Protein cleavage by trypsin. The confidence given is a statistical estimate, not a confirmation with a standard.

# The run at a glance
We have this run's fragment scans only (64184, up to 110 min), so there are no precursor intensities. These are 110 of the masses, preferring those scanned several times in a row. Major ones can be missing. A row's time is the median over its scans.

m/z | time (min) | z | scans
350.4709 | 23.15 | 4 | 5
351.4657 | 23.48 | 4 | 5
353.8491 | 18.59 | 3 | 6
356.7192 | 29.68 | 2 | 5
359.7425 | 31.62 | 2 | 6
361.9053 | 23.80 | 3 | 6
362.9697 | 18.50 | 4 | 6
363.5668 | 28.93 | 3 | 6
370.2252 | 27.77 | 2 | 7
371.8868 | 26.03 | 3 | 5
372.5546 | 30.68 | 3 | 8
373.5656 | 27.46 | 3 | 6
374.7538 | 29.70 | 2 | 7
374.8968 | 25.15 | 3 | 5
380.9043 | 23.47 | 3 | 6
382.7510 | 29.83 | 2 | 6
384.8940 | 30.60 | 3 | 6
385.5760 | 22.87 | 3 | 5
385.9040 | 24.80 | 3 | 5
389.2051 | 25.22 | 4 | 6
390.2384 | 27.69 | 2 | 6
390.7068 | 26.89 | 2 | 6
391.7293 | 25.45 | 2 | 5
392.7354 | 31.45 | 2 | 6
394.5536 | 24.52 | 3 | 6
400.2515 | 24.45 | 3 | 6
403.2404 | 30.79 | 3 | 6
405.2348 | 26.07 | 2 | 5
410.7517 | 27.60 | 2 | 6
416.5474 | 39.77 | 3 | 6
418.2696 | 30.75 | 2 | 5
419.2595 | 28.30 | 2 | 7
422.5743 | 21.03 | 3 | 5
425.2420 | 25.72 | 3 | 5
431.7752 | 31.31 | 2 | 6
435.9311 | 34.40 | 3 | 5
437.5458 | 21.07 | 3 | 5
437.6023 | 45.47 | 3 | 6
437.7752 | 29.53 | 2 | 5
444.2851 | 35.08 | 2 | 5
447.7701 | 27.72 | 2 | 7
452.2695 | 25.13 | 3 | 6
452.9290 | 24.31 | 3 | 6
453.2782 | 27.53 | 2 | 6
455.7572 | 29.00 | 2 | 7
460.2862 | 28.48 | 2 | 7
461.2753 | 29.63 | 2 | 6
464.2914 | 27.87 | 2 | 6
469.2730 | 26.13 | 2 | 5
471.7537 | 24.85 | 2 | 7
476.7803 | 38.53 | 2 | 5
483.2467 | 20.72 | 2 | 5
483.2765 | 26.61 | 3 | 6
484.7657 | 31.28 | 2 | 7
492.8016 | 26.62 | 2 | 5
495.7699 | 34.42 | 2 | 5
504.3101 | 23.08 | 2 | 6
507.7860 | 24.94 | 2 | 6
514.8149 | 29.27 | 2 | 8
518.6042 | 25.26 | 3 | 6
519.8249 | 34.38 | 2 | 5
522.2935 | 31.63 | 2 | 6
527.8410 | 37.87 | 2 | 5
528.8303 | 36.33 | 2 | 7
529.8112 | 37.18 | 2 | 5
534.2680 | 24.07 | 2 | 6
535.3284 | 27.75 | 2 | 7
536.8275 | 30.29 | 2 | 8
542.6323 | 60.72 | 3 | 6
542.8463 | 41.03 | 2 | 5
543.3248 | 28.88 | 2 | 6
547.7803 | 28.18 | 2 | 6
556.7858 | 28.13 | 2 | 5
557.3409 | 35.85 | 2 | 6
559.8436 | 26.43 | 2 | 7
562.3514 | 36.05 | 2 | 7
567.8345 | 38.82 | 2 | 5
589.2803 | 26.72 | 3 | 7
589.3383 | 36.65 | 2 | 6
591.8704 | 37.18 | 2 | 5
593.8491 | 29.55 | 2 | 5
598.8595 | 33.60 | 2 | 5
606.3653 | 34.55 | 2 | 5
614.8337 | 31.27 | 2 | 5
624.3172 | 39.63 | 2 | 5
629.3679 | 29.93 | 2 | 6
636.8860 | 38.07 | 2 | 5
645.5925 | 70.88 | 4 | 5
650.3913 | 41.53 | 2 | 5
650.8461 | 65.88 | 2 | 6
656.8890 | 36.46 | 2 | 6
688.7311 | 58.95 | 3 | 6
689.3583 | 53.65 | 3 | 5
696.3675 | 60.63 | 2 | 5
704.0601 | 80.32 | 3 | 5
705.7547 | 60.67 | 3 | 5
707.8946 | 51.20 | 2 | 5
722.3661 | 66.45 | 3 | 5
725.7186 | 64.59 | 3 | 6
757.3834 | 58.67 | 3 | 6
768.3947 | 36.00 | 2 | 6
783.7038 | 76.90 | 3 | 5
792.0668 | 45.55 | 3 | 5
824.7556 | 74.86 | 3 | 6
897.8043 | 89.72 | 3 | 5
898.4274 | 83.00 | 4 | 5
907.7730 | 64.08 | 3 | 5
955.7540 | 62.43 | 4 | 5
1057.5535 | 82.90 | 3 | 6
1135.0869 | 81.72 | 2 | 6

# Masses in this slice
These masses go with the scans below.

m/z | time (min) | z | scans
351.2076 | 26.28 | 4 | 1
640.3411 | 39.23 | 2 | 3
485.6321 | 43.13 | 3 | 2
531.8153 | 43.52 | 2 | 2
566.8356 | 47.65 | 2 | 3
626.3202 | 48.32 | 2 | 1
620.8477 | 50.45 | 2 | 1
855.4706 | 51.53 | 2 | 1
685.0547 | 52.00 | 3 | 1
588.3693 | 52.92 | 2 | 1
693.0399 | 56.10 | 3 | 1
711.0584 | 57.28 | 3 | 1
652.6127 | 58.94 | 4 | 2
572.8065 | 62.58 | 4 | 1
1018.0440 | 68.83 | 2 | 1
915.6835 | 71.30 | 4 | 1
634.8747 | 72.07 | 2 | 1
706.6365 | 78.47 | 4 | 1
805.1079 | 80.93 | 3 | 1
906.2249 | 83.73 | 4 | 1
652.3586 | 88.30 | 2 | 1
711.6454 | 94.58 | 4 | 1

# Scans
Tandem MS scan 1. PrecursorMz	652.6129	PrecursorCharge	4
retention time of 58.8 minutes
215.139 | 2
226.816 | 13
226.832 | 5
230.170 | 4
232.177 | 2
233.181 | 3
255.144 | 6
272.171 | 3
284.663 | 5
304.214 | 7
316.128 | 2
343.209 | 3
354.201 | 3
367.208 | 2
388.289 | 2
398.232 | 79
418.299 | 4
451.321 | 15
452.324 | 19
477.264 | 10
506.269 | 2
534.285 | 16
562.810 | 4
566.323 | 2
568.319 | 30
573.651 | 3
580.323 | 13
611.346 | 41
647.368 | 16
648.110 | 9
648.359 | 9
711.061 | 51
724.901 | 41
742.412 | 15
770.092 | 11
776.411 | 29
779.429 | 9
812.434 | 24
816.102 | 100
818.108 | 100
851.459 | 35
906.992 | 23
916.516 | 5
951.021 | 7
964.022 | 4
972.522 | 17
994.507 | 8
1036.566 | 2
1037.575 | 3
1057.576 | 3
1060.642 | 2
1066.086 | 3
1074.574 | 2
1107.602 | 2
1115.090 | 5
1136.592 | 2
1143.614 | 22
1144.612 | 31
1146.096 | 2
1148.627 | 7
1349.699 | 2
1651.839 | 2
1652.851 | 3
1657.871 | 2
ID: (tmtpro)-GN(deam)GIELGGRPINISEARPQAPR (almost certain, 98%)
Peak labels: 255.144 -> y2-NH3, 272.171 -> y2, 284.663 -> y5²⁺, 343.209 -> y3, 354.201 -> y6-NH3²⁺, 398.232 -> y7²⁺, 477.264 -> b2, 506.269 -> y9²⁺, 534.285 -> b3, 562.810 -> y10²⁺, 568.319 -> y5, 573.651 -> y16³⁺, 580.323 -> b9²⁺, 611.346 -> y17³⁺, 647.368 -> b4, 648.110 -> precursor-H2O⁴⁺, 648.359 -> precursor-NH3⁴⁺, 711.061 -> y20³⁺, 724.901 -> y13²⁺, 742.412 -> b12²⁺, 776.411 -> b5, 779.429 -> b20³⁺, 851.459 -> y16-NH3²⁺, 906.992 -> b15²⁺, 916.516 -> y17²⁺, 972.522 -> y18-NH3²⁺, 994.507 -> y9-NH3, 1037.575 -> y19²⁺, 1057.576 -> y20-NH3²⁺, 1066.086 -> y20²⁺, 1115.090 -> y21-NH3²⁺

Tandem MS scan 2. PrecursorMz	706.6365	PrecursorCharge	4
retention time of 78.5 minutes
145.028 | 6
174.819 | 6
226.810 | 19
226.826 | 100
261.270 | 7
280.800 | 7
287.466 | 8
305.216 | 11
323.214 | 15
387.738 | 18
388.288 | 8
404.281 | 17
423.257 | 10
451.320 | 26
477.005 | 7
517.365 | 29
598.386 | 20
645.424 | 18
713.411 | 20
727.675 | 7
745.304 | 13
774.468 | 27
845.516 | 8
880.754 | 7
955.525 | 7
ID: (tmtpro)-VIQEAM(ox)DAEK(tmtpro)EELDFK(tmtpro) (almost certain, 99%)
Peak labels: 305.216 -> intact tag, 404.281 -> b1, 451.320 -> y1, 517.365 -> b2, 598.386 -> y2, 645.424 -> b3, 713.411 -> y3, 774.468 -> b4, 845.516 -> b5, 955.525 -> y5

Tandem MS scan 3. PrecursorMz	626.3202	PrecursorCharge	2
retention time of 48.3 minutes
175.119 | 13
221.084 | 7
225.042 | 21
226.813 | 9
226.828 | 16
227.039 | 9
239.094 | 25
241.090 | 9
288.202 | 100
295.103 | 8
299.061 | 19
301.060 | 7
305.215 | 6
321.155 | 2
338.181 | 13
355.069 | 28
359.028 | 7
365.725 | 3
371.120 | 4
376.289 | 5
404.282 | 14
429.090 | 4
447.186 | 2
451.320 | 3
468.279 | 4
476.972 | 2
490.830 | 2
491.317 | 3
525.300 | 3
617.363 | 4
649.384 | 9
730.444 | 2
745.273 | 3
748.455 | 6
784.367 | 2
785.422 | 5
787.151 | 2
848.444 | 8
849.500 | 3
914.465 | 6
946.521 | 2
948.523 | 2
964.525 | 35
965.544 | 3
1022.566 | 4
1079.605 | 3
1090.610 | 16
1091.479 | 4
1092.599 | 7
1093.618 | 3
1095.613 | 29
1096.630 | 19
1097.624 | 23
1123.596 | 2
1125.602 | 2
ID: (tmtpro)-YGPYEYR (highly likely, 90%)
Peak labels: 175.119 -> y1, 305.215 -> intact tag, 321.155 -> y2-NH3, 338.181 -> y2, 468.279 -> b1, 525.300 -> b2, 784.367 -> y6, 785.422 -> b4, 914.465 -> b5
Probable co-eluting peptide: (tmtpro)-VSGTVTDIR, 2+, precursor 626.36. Ions: 288.202 -> y2, 491.317 -> b2, 649.384 -> b4, 748.455 -> b5, 848.444 -> y8, 849.500 -> b6, 964.525 -> b7

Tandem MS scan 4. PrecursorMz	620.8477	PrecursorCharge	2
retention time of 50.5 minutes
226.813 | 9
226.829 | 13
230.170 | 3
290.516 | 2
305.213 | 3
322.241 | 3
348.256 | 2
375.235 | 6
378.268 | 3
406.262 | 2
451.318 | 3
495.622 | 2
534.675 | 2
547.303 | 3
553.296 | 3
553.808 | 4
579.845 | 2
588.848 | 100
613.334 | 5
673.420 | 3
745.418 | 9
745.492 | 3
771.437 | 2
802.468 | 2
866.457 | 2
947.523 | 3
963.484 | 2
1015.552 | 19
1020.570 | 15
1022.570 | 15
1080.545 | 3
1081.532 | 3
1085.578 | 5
ID: (tmtpro)-TM(ox)LAESLR (highly likely, 90%)
Peak labels: 305.213 -> intact tag, 375.235 -> y3, 378.268 -> a1, 406.262 -> b1, 553.296 -> b2, 588.848 -> precursor-CH4SO²⁺, 673.420 -> b4-CH4SO, 771.437 -> y7-CH4SO, 802.468 -> b5-CH4SO, 866.457 -> b5

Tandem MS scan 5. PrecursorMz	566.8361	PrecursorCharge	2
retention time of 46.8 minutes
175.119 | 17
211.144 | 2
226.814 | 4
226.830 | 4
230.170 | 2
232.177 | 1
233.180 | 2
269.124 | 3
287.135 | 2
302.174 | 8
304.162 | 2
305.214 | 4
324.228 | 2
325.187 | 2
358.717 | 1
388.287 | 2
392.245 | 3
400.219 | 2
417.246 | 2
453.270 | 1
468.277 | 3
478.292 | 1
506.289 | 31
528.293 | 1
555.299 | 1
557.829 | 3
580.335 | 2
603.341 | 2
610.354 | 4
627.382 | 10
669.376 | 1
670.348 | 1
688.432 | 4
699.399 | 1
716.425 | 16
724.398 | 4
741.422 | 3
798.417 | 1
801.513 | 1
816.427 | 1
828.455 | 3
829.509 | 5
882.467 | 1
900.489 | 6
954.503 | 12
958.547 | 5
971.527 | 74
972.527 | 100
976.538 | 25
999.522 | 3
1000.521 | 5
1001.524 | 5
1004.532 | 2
ID: (tmtpro)-SNPLIER (almost certain, 99%)
Peak labels: 175.119 -> y1, 287.135 -> y2-NH3, 304.162 -> y2, 305.214 -> intact tag, 324.228 -> internal-PLI, 325.187 -> internal-NPL, 392.245 -> b1, 400.219 -> y3-NH3, 417.246 -> y3, 453.270 -> internal-PLIE, 478.292 -> a2, 506.289 -> b2, 557.829 -> precursor-H2O²⁺, 603.341 -> b3, 610.354 -> y5-NH3, 627.382 -> y5, 688.432 -> a4, 699.399 -> b4-NH3, 716.425 -> b4, 724.398 -> y6-NH3, 741.422 -> y6, 801.513 -> a5, 829.509 -> b5, 958.547 -> b6

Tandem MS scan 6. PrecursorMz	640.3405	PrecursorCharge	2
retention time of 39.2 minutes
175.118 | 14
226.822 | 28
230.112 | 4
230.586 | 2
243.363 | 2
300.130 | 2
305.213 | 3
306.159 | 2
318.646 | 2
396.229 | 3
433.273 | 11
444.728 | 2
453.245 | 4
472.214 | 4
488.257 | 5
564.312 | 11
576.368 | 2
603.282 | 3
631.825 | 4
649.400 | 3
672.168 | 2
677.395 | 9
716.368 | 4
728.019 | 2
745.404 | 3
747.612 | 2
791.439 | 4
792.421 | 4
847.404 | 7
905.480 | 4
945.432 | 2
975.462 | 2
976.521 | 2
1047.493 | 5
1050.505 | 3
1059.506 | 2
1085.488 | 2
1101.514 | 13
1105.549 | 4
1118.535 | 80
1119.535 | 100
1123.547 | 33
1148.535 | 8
ID: (tmtpro)-QMLNNAQ(deam)R (almost certain, 99%)
Peak labels: 175.118 -> y1, 300.130 -> internal-NNA, 305.213 -> intact tag, 433.273 -> b1, 472.214 -> y4-NH3, 564.312 -> b2, 603.282 -> y5, 631.825 -> precursor-NH3²⁺, 649.400 -> a3, 677.395 -> b3, 716.368 -> y6, 791.439 -> b4, 847.404 -> y7, 905.480 -> b5, 976.521 -> b6, 1105.549 -> b7

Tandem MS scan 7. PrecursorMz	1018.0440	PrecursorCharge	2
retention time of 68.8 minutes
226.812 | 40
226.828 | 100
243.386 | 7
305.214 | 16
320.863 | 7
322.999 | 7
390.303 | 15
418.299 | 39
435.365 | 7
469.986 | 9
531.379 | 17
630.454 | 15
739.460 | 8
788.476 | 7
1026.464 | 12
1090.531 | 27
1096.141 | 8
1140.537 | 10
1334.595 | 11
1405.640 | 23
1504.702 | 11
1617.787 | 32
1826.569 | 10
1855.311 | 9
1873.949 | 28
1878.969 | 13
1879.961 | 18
ID: (tmtpro)-ILVAEDNMTNQEVVR (highly likely, 90%)
Peak labels: 305.214 -> intact tag, 390.303 -> a1, 418.299 -> b1, 531.379 -> b2, 630.454 -> b3, 1090.531 -> y9, 1334.595 -> y11, 1405.640 -> y12, 1504.702 -> y13, 1617.787 -> y14

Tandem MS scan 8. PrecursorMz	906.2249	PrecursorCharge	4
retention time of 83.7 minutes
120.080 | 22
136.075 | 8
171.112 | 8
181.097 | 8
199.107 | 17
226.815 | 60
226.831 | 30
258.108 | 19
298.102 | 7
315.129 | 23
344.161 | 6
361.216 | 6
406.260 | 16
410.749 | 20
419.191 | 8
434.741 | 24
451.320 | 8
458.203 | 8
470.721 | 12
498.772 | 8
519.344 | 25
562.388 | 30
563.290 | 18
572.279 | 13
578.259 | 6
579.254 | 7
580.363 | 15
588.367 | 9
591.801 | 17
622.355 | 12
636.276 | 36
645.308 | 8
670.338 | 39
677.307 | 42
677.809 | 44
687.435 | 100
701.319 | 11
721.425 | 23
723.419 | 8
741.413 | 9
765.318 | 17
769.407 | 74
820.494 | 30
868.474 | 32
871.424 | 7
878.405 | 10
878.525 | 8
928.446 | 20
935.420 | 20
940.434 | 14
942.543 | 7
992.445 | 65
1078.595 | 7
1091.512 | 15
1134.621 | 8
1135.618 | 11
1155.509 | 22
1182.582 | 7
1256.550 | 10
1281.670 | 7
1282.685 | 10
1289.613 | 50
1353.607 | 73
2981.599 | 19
ID: (tmtpro)-M(ox)ASSNEIEIGDDGVDLDK(tmtpro)VMGQIEK(tmtpro) (highly likely, 90%)
Peak labels: 451.320 -> y1, 580.363 -> y2, 878.525 -> y5, 940.434 -> b6, 942.543 -> y11²⁺, 1135.618 -> y15²⁺, 1182.582 -> b8

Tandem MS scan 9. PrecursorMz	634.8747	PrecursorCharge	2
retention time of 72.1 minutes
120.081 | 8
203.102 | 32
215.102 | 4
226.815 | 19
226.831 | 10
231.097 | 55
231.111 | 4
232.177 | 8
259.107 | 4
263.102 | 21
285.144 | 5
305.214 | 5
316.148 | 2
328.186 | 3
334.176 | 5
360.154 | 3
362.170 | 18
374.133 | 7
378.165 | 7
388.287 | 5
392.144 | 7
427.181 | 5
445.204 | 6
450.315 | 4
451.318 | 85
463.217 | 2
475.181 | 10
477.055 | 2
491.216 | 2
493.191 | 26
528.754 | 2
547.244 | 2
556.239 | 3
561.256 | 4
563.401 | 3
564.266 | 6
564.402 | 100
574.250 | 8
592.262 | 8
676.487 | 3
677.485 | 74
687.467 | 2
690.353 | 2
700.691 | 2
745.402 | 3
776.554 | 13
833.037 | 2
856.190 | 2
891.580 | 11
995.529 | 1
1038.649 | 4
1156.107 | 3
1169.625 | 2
ID: TEFDVILK(tmtpro) (almost certain, 99%)
Peak labels: 120.081 -> Imm-F, 203.102 -> a2, 215.102 -> internal-DV, 231.097 -> b2, 263.102 -> internal-FD, 305.214 -> intact tag, 328.186 -> internal-DVI, 360.154 -> b3-H2O, 362.170 -> internal-FDV, 374.133 -> internal-EFD-H2O, 378.165 -> b3, 392.144 -> internal-EFD, 451.318 -> y1, 475.181 -> b4-H2O, 491.216 -> internal-EFDV, 493.191 -> b4, 564.266 -> a5, 564.402 -> y2, 574.250 -> b5-H2O, 592.262 -> b5, 677.485 -> y3, 776.554 -> y4, 891.580 -> y5, 1038.649 -> y6

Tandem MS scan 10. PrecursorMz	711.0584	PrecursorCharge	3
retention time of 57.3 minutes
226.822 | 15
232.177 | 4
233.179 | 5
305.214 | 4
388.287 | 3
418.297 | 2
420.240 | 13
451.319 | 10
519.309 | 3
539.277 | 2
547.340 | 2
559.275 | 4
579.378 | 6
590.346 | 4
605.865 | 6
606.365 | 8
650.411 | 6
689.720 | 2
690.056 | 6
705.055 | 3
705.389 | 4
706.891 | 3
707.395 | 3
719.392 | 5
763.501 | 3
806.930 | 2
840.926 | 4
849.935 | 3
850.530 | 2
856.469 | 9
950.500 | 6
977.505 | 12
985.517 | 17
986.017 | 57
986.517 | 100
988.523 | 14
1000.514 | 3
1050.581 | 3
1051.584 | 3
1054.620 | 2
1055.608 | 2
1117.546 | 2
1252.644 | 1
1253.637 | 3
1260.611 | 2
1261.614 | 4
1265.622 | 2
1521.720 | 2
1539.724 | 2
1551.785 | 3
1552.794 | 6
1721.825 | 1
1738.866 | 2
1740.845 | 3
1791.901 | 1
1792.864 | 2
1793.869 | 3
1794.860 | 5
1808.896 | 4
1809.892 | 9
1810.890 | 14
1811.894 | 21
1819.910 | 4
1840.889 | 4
ID: (tmtpro)-DVAESDRGFSLAQK(tmtpro) (almost certain, 99%)
Peak labels: 305.214 -> intact tag, 420.240 -> b1, 451.319 -> y1, 519.309 -> b2, 539.277 -> b7²⁺, 559.275 -> b8-NH3²⁺, 579.378 -> y2, 590.346 -> b3, 605.865 -> y8²⁺, 606.365 -> y8²⁺ isotope, 650.411 -> y3, 705.055 -> precursor-H2O³⁺, 705.389 -> precursor-NH3³⁺, 706.891 -> y10²⁺, 707.395 -> y10²⁺ isotope, 719.392 -> b4, 763.501 -> y4, 806.930 -> y12²⁺, 840.926 -> b13²⁺, 850.530 -> y5, 856.469 -> y13²⁺, 1054.620 -> y7, 1117.546 -> b8-NH3, 1552.794 -> b12

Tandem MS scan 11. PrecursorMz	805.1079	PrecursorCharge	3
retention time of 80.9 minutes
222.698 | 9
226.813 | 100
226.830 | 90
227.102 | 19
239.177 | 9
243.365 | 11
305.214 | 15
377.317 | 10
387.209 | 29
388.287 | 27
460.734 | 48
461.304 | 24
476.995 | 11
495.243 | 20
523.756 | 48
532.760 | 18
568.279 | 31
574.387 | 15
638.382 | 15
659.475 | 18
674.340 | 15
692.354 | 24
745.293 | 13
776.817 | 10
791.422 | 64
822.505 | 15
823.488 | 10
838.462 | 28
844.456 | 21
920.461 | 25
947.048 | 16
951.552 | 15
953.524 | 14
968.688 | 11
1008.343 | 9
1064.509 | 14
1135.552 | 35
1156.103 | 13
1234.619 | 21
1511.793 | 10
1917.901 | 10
ID: (tmtpro)-QGDSVESGAVLIK(tmtpro)FEEP (almost certain, 99%)
Peak labels: 227.102 -> y2-H2O, 305.214 -> intact tag, 659.475 -> internal-LIK(tmtpro), 674.340 -> b4-H2O, 692.354 -> b4, 791.422 -> b5, 822.505 -> internal-IK(tmtpro)FE, 838.462 -> internal-K(tmtpro)FEE, 920.461 -> b6, 947.048 -> b13²⁺, 953.524 -> y5, 1064.509 -> b8, 1135.552 -> b9, 1234.619 -> b10

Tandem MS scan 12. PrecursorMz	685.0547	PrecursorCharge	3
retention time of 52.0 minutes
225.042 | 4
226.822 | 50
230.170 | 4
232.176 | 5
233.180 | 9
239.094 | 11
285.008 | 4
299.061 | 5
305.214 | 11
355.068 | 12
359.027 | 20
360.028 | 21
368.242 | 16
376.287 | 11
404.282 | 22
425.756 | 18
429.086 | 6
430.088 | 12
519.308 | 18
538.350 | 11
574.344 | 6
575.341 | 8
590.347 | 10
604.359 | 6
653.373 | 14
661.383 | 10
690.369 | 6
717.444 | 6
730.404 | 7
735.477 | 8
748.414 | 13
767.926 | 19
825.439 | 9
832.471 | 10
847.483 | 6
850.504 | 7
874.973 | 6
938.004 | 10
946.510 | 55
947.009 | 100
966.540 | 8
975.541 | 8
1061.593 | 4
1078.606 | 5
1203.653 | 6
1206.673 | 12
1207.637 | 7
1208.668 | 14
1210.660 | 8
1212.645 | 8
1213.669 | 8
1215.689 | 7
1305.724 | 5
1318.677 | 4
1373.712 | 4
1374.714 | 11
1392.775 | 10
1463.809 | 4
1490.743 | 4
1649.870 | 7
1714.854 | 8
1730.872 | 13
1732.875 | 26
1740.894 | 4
ID: (tmtpro)-VDAASVQLDDK(tmtpro)QR (almost certain, 99%)
Peak labels: 305.214 -> intact tag, 368.242 -> y3²⁺, 376.287 -> a1, 404.282 -> b1, 425.756 -> y4²⁺, 519.308 -> b2, 590.347 -> b3, 653.373 -> y8²⁺, 661.383 -> b4, 730.404 -> b5-H2O, 735.477 -> y3, 748.414 -> b5, 767.926 -> y11²⁺, 825.439 -> y12²⁺, 847.483 -> b6, 850.504 -> y4, 975.541 -> b7, 1061.593 -> y6-NH3, 1078.606 -> y6, 1203.653 -> b9, 1206.673 -> y7, 1318.677 -> b10, 1392.775 -> y9, 1463.809 -> y10, 1649.870 -> y12

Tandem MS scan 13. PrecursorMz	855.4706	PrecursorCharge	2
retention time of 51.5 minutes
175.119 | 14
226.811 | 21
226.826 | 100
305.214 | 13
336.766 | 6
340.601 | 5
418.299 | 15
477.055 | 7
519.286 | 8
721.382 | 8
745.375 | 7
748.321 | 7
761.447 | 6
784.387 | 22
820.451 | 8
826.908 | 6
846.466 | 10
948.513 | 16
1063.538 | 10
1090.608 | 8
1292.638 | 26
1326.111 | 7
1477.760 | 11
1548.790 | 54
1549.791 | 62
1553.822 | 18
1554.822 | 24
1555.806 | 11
ID: (tmtpro)-IASANQ(deam)VTTGVTSR (about even, 55%); alternatively (tmtpro)-IASAN(deam)QVTTGVTSR (about even, 40%)
These differ only in where the modification sits.
Peak labels (first sequence): 175.119 -> y1, 305.214 -> intact tag, 418.299 -> b1, 519.286 -> y5, 721.382 -> y7, 761.447 -> b5, 820.451 -> y8, 846.466 -> precursor-H2O²⁺, 1063.538 -> y10, 1090.608 -> b8, 1292.638 -> y13

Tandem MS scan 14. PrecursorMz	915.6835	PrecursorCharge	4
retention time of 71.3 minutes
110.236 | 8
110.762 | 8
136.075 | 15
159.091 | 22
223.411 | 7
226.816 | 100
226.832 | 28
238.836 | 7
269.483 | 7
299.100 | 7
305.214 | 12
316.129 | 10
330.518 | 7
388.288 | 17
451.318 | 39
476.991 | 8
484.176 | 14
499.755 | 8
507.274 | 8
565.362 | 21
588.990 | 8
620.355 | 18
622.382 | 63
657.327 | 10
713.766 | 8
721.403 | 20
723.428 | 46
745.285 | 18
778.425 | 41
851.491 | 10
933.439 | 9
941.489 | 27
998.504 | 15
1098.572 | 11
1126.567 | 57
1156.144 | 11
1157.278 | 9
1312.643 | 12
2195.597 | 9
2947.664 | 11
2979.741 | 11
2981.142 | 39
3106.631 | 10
ID: (tmtpro)-SDLTGYGQWEYNFQGNNSEGADAQTGNK(tmtpro) (highly likely, 90%)
Peak labels: 136.075 -> Imm-Y, 159.091 -> Imm-W, 305.214 -> intact tag, 316.129 -> internal-WE, 451.318 -> y1, 507.274 -> b2, 565.362 -> y2, 620.355 -> b3, 622.382 -> y3, 721.403 -> b4, 723.428 -> y4, 778.425 -> b5, 851.491 -> y5, 941.489 -> b6, 998.504 -> b7, 1098.572 -> a8, 1126.567 -> b8, 1312.643 -> b9

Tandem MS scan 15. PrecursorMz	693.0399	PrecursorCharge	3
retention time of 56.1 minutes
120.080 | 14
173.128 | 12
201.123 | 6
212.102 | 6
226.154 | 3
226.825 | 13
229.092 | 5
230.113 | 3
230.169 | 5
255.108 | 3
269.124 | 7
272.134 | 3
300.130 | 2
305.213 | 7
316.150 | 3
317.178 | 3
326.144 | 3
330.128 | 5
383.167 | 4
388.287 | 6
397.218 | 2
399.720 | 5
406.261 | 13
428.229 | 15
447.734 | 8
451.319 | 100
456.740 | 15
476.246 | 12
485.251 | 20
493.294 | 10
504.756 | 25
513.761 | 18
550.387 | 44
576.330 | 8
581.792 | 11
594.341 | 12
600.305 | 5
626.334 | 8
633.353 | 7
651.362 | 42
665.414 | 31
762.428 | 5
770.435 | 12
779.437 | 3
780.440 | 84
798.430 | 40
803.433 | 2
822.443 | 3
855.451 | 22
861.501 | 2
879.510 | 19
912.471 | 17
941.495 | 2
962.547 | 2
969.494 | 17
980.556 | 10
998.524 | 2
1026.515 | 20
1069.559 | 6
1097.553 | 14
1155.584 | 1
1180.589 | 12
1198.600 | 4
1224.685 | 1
ID: (tmtpro)-TSTGFGGGGATVDDVK(tmtpro) (almost certain, 99%)
Peak labels: 120.080 -> Imm-F, 173.128 -> internal-TV-CO, 201.123 -> internal-TV, 212.102 -> internal-GAT-H2O, 229.092 -> internal-GGGG, 230.113 -> internal-GAT, 305.213 -> intact tag, 316.150 -> internal-TVD, 330.128 -> internal-VDD, 406.261 -> b1, 451.319 -> y1, 493.294 -> b2, 550.387 -> y2, 576.330 -> b3-H2O, 594.341 -> b3, 633.353 -> b4-H2O, 651.362 -> b4, 665.414 -> y3, 762.428 -> y4-H2O, 770.435 -> a5, 780.440 -> y4, 798.430 -> b5, 855.451 -> b6, 861.501 -> y5-H2O, 879.510 -> y5, 912.471 -> b7, 941.495 -> a8, 962.547 -> y6-H2O, 969.494 -> b8, 980.556 -> y6, 998.524 -> a9, 1026.515 -> b9, 1069.559 -> a10, 1097.553 -> b10, 1180.589 -> b11-H2O, 1198.600 -> b11

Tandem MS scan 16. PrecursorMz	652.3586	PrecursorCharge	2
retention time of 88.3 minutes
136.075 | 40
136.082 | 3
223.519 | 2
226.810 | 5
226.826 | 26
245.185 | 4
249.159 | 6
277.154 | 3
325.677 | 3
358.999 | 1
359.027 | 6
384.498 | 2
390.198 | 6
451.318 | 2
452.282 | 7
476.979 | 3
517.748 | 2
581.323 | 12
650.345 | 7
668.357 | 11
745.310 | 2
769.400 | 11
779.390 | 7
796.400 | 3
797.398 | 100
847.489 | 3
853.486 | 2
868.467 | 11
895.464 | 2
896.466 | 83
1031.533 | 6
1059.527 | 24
ID: (tmtpro)-FESEVYIL (almost certain, 99%)
Peak labels: 136.075 -> Imm-Y, 245.185 -> y2, 249.159 -> internal-YI-CO, 277.154 -> internal-YI, 452.282 -> b1, 581.323 -> b2, 650.345 -> b3-H2O, 668.357 -> b3, 769.400 -> a4, 779.390 -> b4-H2O, 797.398 -> b4, 868.467 -> a5, 896.466 -> b5, 1031.533 -> a6, 1059.527 -> b6

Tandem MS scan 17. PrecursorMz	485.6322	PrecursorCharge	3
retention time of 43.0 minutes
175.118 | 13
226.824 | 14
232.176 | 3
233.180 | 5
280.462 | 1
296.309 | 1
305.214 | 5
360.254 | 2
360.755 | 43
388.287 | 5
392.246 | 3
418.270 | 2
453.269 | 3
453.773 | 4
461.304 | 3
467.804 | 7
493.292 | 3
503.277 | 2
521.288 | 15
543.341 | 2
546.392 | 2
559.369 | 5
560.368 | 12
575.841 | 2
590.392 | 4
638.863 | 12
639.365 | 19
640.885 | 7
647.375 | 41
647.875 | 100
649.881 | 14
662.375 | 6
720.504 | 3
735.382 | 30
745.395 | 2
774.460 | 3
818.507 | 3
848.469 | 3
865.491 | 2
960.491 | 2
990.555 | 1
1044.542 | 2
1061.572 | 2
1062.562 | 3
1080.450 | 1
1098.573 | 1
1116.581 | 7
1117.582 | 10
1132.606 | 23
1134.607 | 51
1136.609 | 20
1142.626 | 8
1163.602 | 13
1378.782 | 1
ID: (tmtpro)-SEVDLK(tmtpro)R (almost certain, 99%)
Peak labels: 175.118 -> y1, 305.214 -> intact tag, 360.755 -> y3²⁺, 392.246 -> b1, 418.270 -> y4²⁺, 467.804 -> y5²⁺, 493.292 -> a2, 503.277 -> b2-H2O, 521.288 -> b2, 590.392 -> y2-NH3, 640.885 -> b6²⁺, 720.504 -> y3, 735.382 -> b4, 818.507 -> y4-NH3, 848.469 -> b5

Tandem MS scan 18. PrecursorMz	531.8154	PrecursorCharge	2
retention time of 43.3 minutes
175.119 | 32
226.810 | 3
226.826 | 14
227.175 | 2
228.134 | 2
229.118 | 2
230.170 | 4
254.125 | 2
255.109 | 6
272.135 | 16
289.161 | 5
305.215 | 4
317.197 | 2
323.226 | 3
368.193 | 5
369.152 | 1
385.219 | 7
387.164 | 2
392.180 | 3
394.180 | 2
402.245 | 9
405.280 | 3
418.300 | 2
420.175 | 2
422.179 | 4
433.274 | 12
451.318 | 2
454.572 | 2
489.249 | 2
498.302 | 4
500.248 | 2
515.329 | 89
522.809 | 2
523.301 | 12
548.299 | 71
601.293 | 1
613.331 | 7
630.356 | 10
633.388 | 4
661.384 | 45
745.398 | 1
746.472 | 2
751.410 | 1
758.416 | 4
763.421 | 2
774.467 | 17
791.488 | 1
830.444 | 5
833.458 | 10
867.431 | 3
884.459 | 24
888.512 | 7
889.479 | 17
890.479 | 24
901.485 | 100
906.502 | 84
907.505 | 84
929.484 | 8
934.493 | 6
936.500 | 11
ID: (tmtpro)-INELGGR (less likely, 35%); alternatively something else (more likely than not, 65%)
Peak labels: 175.119 -> y1, 272.135 -> y3-NH3, 289.161 -> y3, 305.215 -> intact tag, 385.219 -> y4-NH3, 402.245 -> y4, 418.300 -> b1, 522.809 -> precursor-H2O²⁺, 523.301 -> precursor-NH3²⁺, 633.388 -> a3, 661.384 -> b3, 746.472 -> a4, 774.467 -> b4, 888.512 -> b6

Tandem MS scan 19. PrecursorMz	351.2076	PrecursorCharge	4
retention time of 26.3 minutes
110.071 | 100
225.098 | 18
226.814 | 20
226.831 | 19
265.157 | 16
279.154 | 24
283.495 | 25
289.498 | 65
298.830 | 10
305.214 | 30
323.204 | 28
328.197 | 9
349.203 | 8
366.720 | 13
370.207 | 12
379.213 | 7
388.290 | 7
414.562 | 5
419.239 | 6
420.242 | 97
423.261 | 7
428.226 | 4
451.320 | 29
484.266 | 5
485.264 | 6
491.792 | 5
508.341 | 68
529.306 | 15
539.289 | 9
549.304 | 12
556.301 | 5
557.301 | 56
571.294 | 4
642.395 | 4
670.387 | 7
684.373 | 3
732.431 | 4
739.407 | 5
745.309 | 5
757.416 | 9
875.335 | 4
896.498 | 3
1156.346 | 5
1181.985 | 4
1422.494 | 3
ID: (tmtpro)-DHISHGK(tmtpro) (almost certain, 99%)
Peak labels: 110.071 -> Imm-H, 225.098 -> internal-SH, 279.154 -> b2²⁺, 298.830 -> b5³⁺, 305.214 -> intact tag, 323.204 -> y3²⁺, 328.197 -> y6³⁺, 366.720 -> y4²⁺, 370.207 -> b4-H2O²⁺, 379.213 -> b4²⁺, 420.242 -> b1, 423.261 -> y5²⁺, 451.320 -> y1, 491.792 -> y6²⁺, 508.341 -> y2, 529.306 -> a2, 539.289 -> b2-H2O, 557.301 -> b2, 642.395 -> a3, 670.387 -> b3, 732.431 -> y4, 739.407 -> b4-H2O, 757.416 -> b4

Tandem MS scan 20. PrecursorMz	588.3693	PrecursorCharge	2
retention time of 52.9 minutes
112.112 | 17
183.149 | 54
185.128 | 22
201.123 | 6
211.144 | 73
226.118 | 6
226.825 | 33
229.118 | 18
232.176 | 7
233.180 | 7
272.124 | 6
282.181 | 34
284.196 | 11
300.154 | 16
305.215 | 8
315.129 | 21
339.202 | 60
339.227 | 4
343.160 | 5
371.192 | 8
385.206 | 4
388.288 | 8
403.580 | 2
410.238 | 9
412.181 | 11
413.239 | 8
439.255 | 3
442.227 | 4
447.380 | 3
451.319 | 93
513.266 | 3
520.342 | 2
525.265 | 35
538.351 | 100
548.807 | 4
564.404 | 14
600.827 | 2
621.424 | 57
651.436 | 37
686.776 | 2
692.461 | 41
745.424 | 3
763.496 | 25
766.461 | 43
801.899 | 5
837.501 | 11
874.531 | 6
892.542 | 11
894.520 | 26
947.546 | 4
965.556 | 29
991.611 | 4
ID: AIVEAAGLK(tmtpro) (almost certain, 99%)
Peak labels: 185.128 -> b2, 272.124 -> internal-EAA, 284.196 -> b3, 300.154 -> internal-VEA, 305.215 -> intact tag, 371.192 -> internal-VEAA, 413.239 -> b4, 451.319 -> y1, 564.404 -> y2, 621.424 -> y3, 692.461 -> y4, 763.496 -> y5, 874.531 -> y6-H2O, 892.542 -> y6, 991.611 -> y7

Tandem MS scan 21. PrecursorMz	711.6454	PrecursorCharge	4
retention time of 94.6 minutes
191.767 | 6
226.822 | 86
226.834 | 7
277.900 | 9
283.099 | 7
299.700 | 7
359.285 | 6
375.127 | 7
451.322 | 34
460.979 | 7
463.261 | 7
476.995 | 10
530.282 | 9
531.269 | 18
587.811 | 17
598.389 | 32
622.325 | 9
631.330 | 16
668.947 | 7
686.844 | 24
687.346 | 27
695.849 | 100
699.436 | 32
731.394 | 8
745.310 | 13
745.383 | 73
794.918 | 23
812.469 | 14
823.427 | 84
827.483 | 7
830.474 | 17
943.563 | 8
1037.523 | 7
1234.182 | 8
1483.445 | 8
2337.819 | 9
ID: (tmtpro)-YHQNVDLSEVVGLAALMTFK(tmtpro) (almost certain, 99%)
Peak labels: 299.700 -> y2²⁺, 451.322 -> y1, 531.269 -> b6²⁺, 587.811 -> b7²⁺, 598.389 -> y2, 622.325 -> b8-H2O²⁺, 631.330 -> b8²⁺, 686.844 -> b9-H2O²⁺, 687.346 -> b9-H2O²⁺ isotope, 695.849 -> b9²⁺, 699.436 -> y3, 745.383 -> b10²⁺, 794.918 -> b11²⁺, 812.469 -> y4-H2O, 823.427 -> b12²⁺, 830.474 -> y4, 943.563 -> y5

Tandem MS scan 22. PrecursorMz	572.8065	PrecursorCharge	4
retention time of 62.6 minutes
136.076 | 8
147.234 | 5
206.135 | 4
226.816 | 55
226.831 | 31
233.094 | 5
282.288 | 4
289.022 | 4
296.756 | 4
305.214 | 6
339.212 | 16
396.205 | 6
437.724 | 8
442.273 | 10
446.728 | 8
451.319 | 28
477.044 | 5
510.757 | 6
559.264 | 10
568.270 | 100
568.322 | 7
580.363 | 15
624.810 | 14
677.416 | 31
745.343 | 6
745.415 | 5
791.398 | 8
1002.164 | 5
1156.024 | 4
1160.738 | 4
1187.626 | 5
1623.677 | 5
ID: (tmtpro)-HYADTQDLYSLPEK(tmtpro) (almost certain, 99%)
Peak labels: 136.076 -> Imm-Y, 305.214 -> intact tag, 339.212 -> y3²⁺, 396.205 -> b4²⁺, 437.724 -> b5-H2O²⁺, 442.273 -> b1, 446.728 -> b5²⁺, 451.319 -> y1, 510.757 -> b6²⁺, 559.264 -> b7-H2O²⁺, 568.270 -> b7²⁺, 580.363 -> y2, 624.810 -> b8²⁺, 677.416 -> y3, 791.398 -> b4

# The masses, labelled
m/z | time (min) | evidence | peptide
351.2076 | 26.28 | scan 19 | (tmtpro)-DHISHGK(tmtpro)
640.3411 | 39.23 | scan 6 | (tmtpro)-QMLNNAQ(deam)R
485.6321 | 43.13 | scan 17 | (tmtpro)-SEVDLK(tmtpro)R
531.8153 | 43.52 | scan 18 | (tmtpro)-INELGGR (only a guess)
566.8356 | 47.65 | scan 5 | (tmtpro)-SNPLIER
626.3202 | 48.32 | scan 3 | (tmtpro)-YGPYEYR
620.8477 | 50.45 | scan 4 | (tmtpro)-TM(ox)LAESLR
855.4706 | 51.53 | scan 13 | (tmtpro)-IASANQ(deam)VTTGVTSR (site uncertain)
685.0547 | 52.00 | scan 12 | (tmtpro)-VDAASVQLDDK(tmtpro)QR
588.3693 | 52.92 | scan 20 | AIVEAAGLK(tmtpro)
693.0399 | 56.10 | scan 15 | (tmtpro)-TSTGFGGGGATVDDVK(tmtpro)
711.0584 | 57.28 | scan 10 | (tmtpro)-DVAESDRGFSLAQK(tmtpro)
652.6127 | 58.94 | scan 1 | (tmtpro)-GN(deam)GIELGGRPINISEARPQAPR
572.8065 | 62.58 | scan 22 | (tmtpro)-HYADTQDLYSLPEK(tmtpro)
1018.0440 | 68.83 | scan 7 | (tmtpro)-ILVAEDNMTNQEVVR
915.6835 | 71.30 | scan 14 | (tmtpro)-SDLTGYGQWEYNFQGNNSEGADAQTGNK(tmtpro)
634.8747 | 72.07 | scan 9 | TEFDVILK(tmtpro)
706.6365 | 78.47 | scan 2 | (tmtpro)-VIQEAM(ox)DAEK(tmtpro)EELDFK(tmtpro)
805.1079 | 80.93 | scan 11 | (tmtpro)-QGDSVESGAVLIK(tmtpro)FEEP
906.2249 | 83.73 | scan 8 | (tmtpro)-M(ox)ASSNEIEIGDDGVDLDK(tmtpro)VMGQIEK(tmtpro)
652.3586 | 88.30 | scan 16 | (tmtpro)-FESEVYIL
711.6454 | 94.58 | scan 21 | (tmtpro)-YHQNVDLSEVVGLAALMTFK(tmtpro)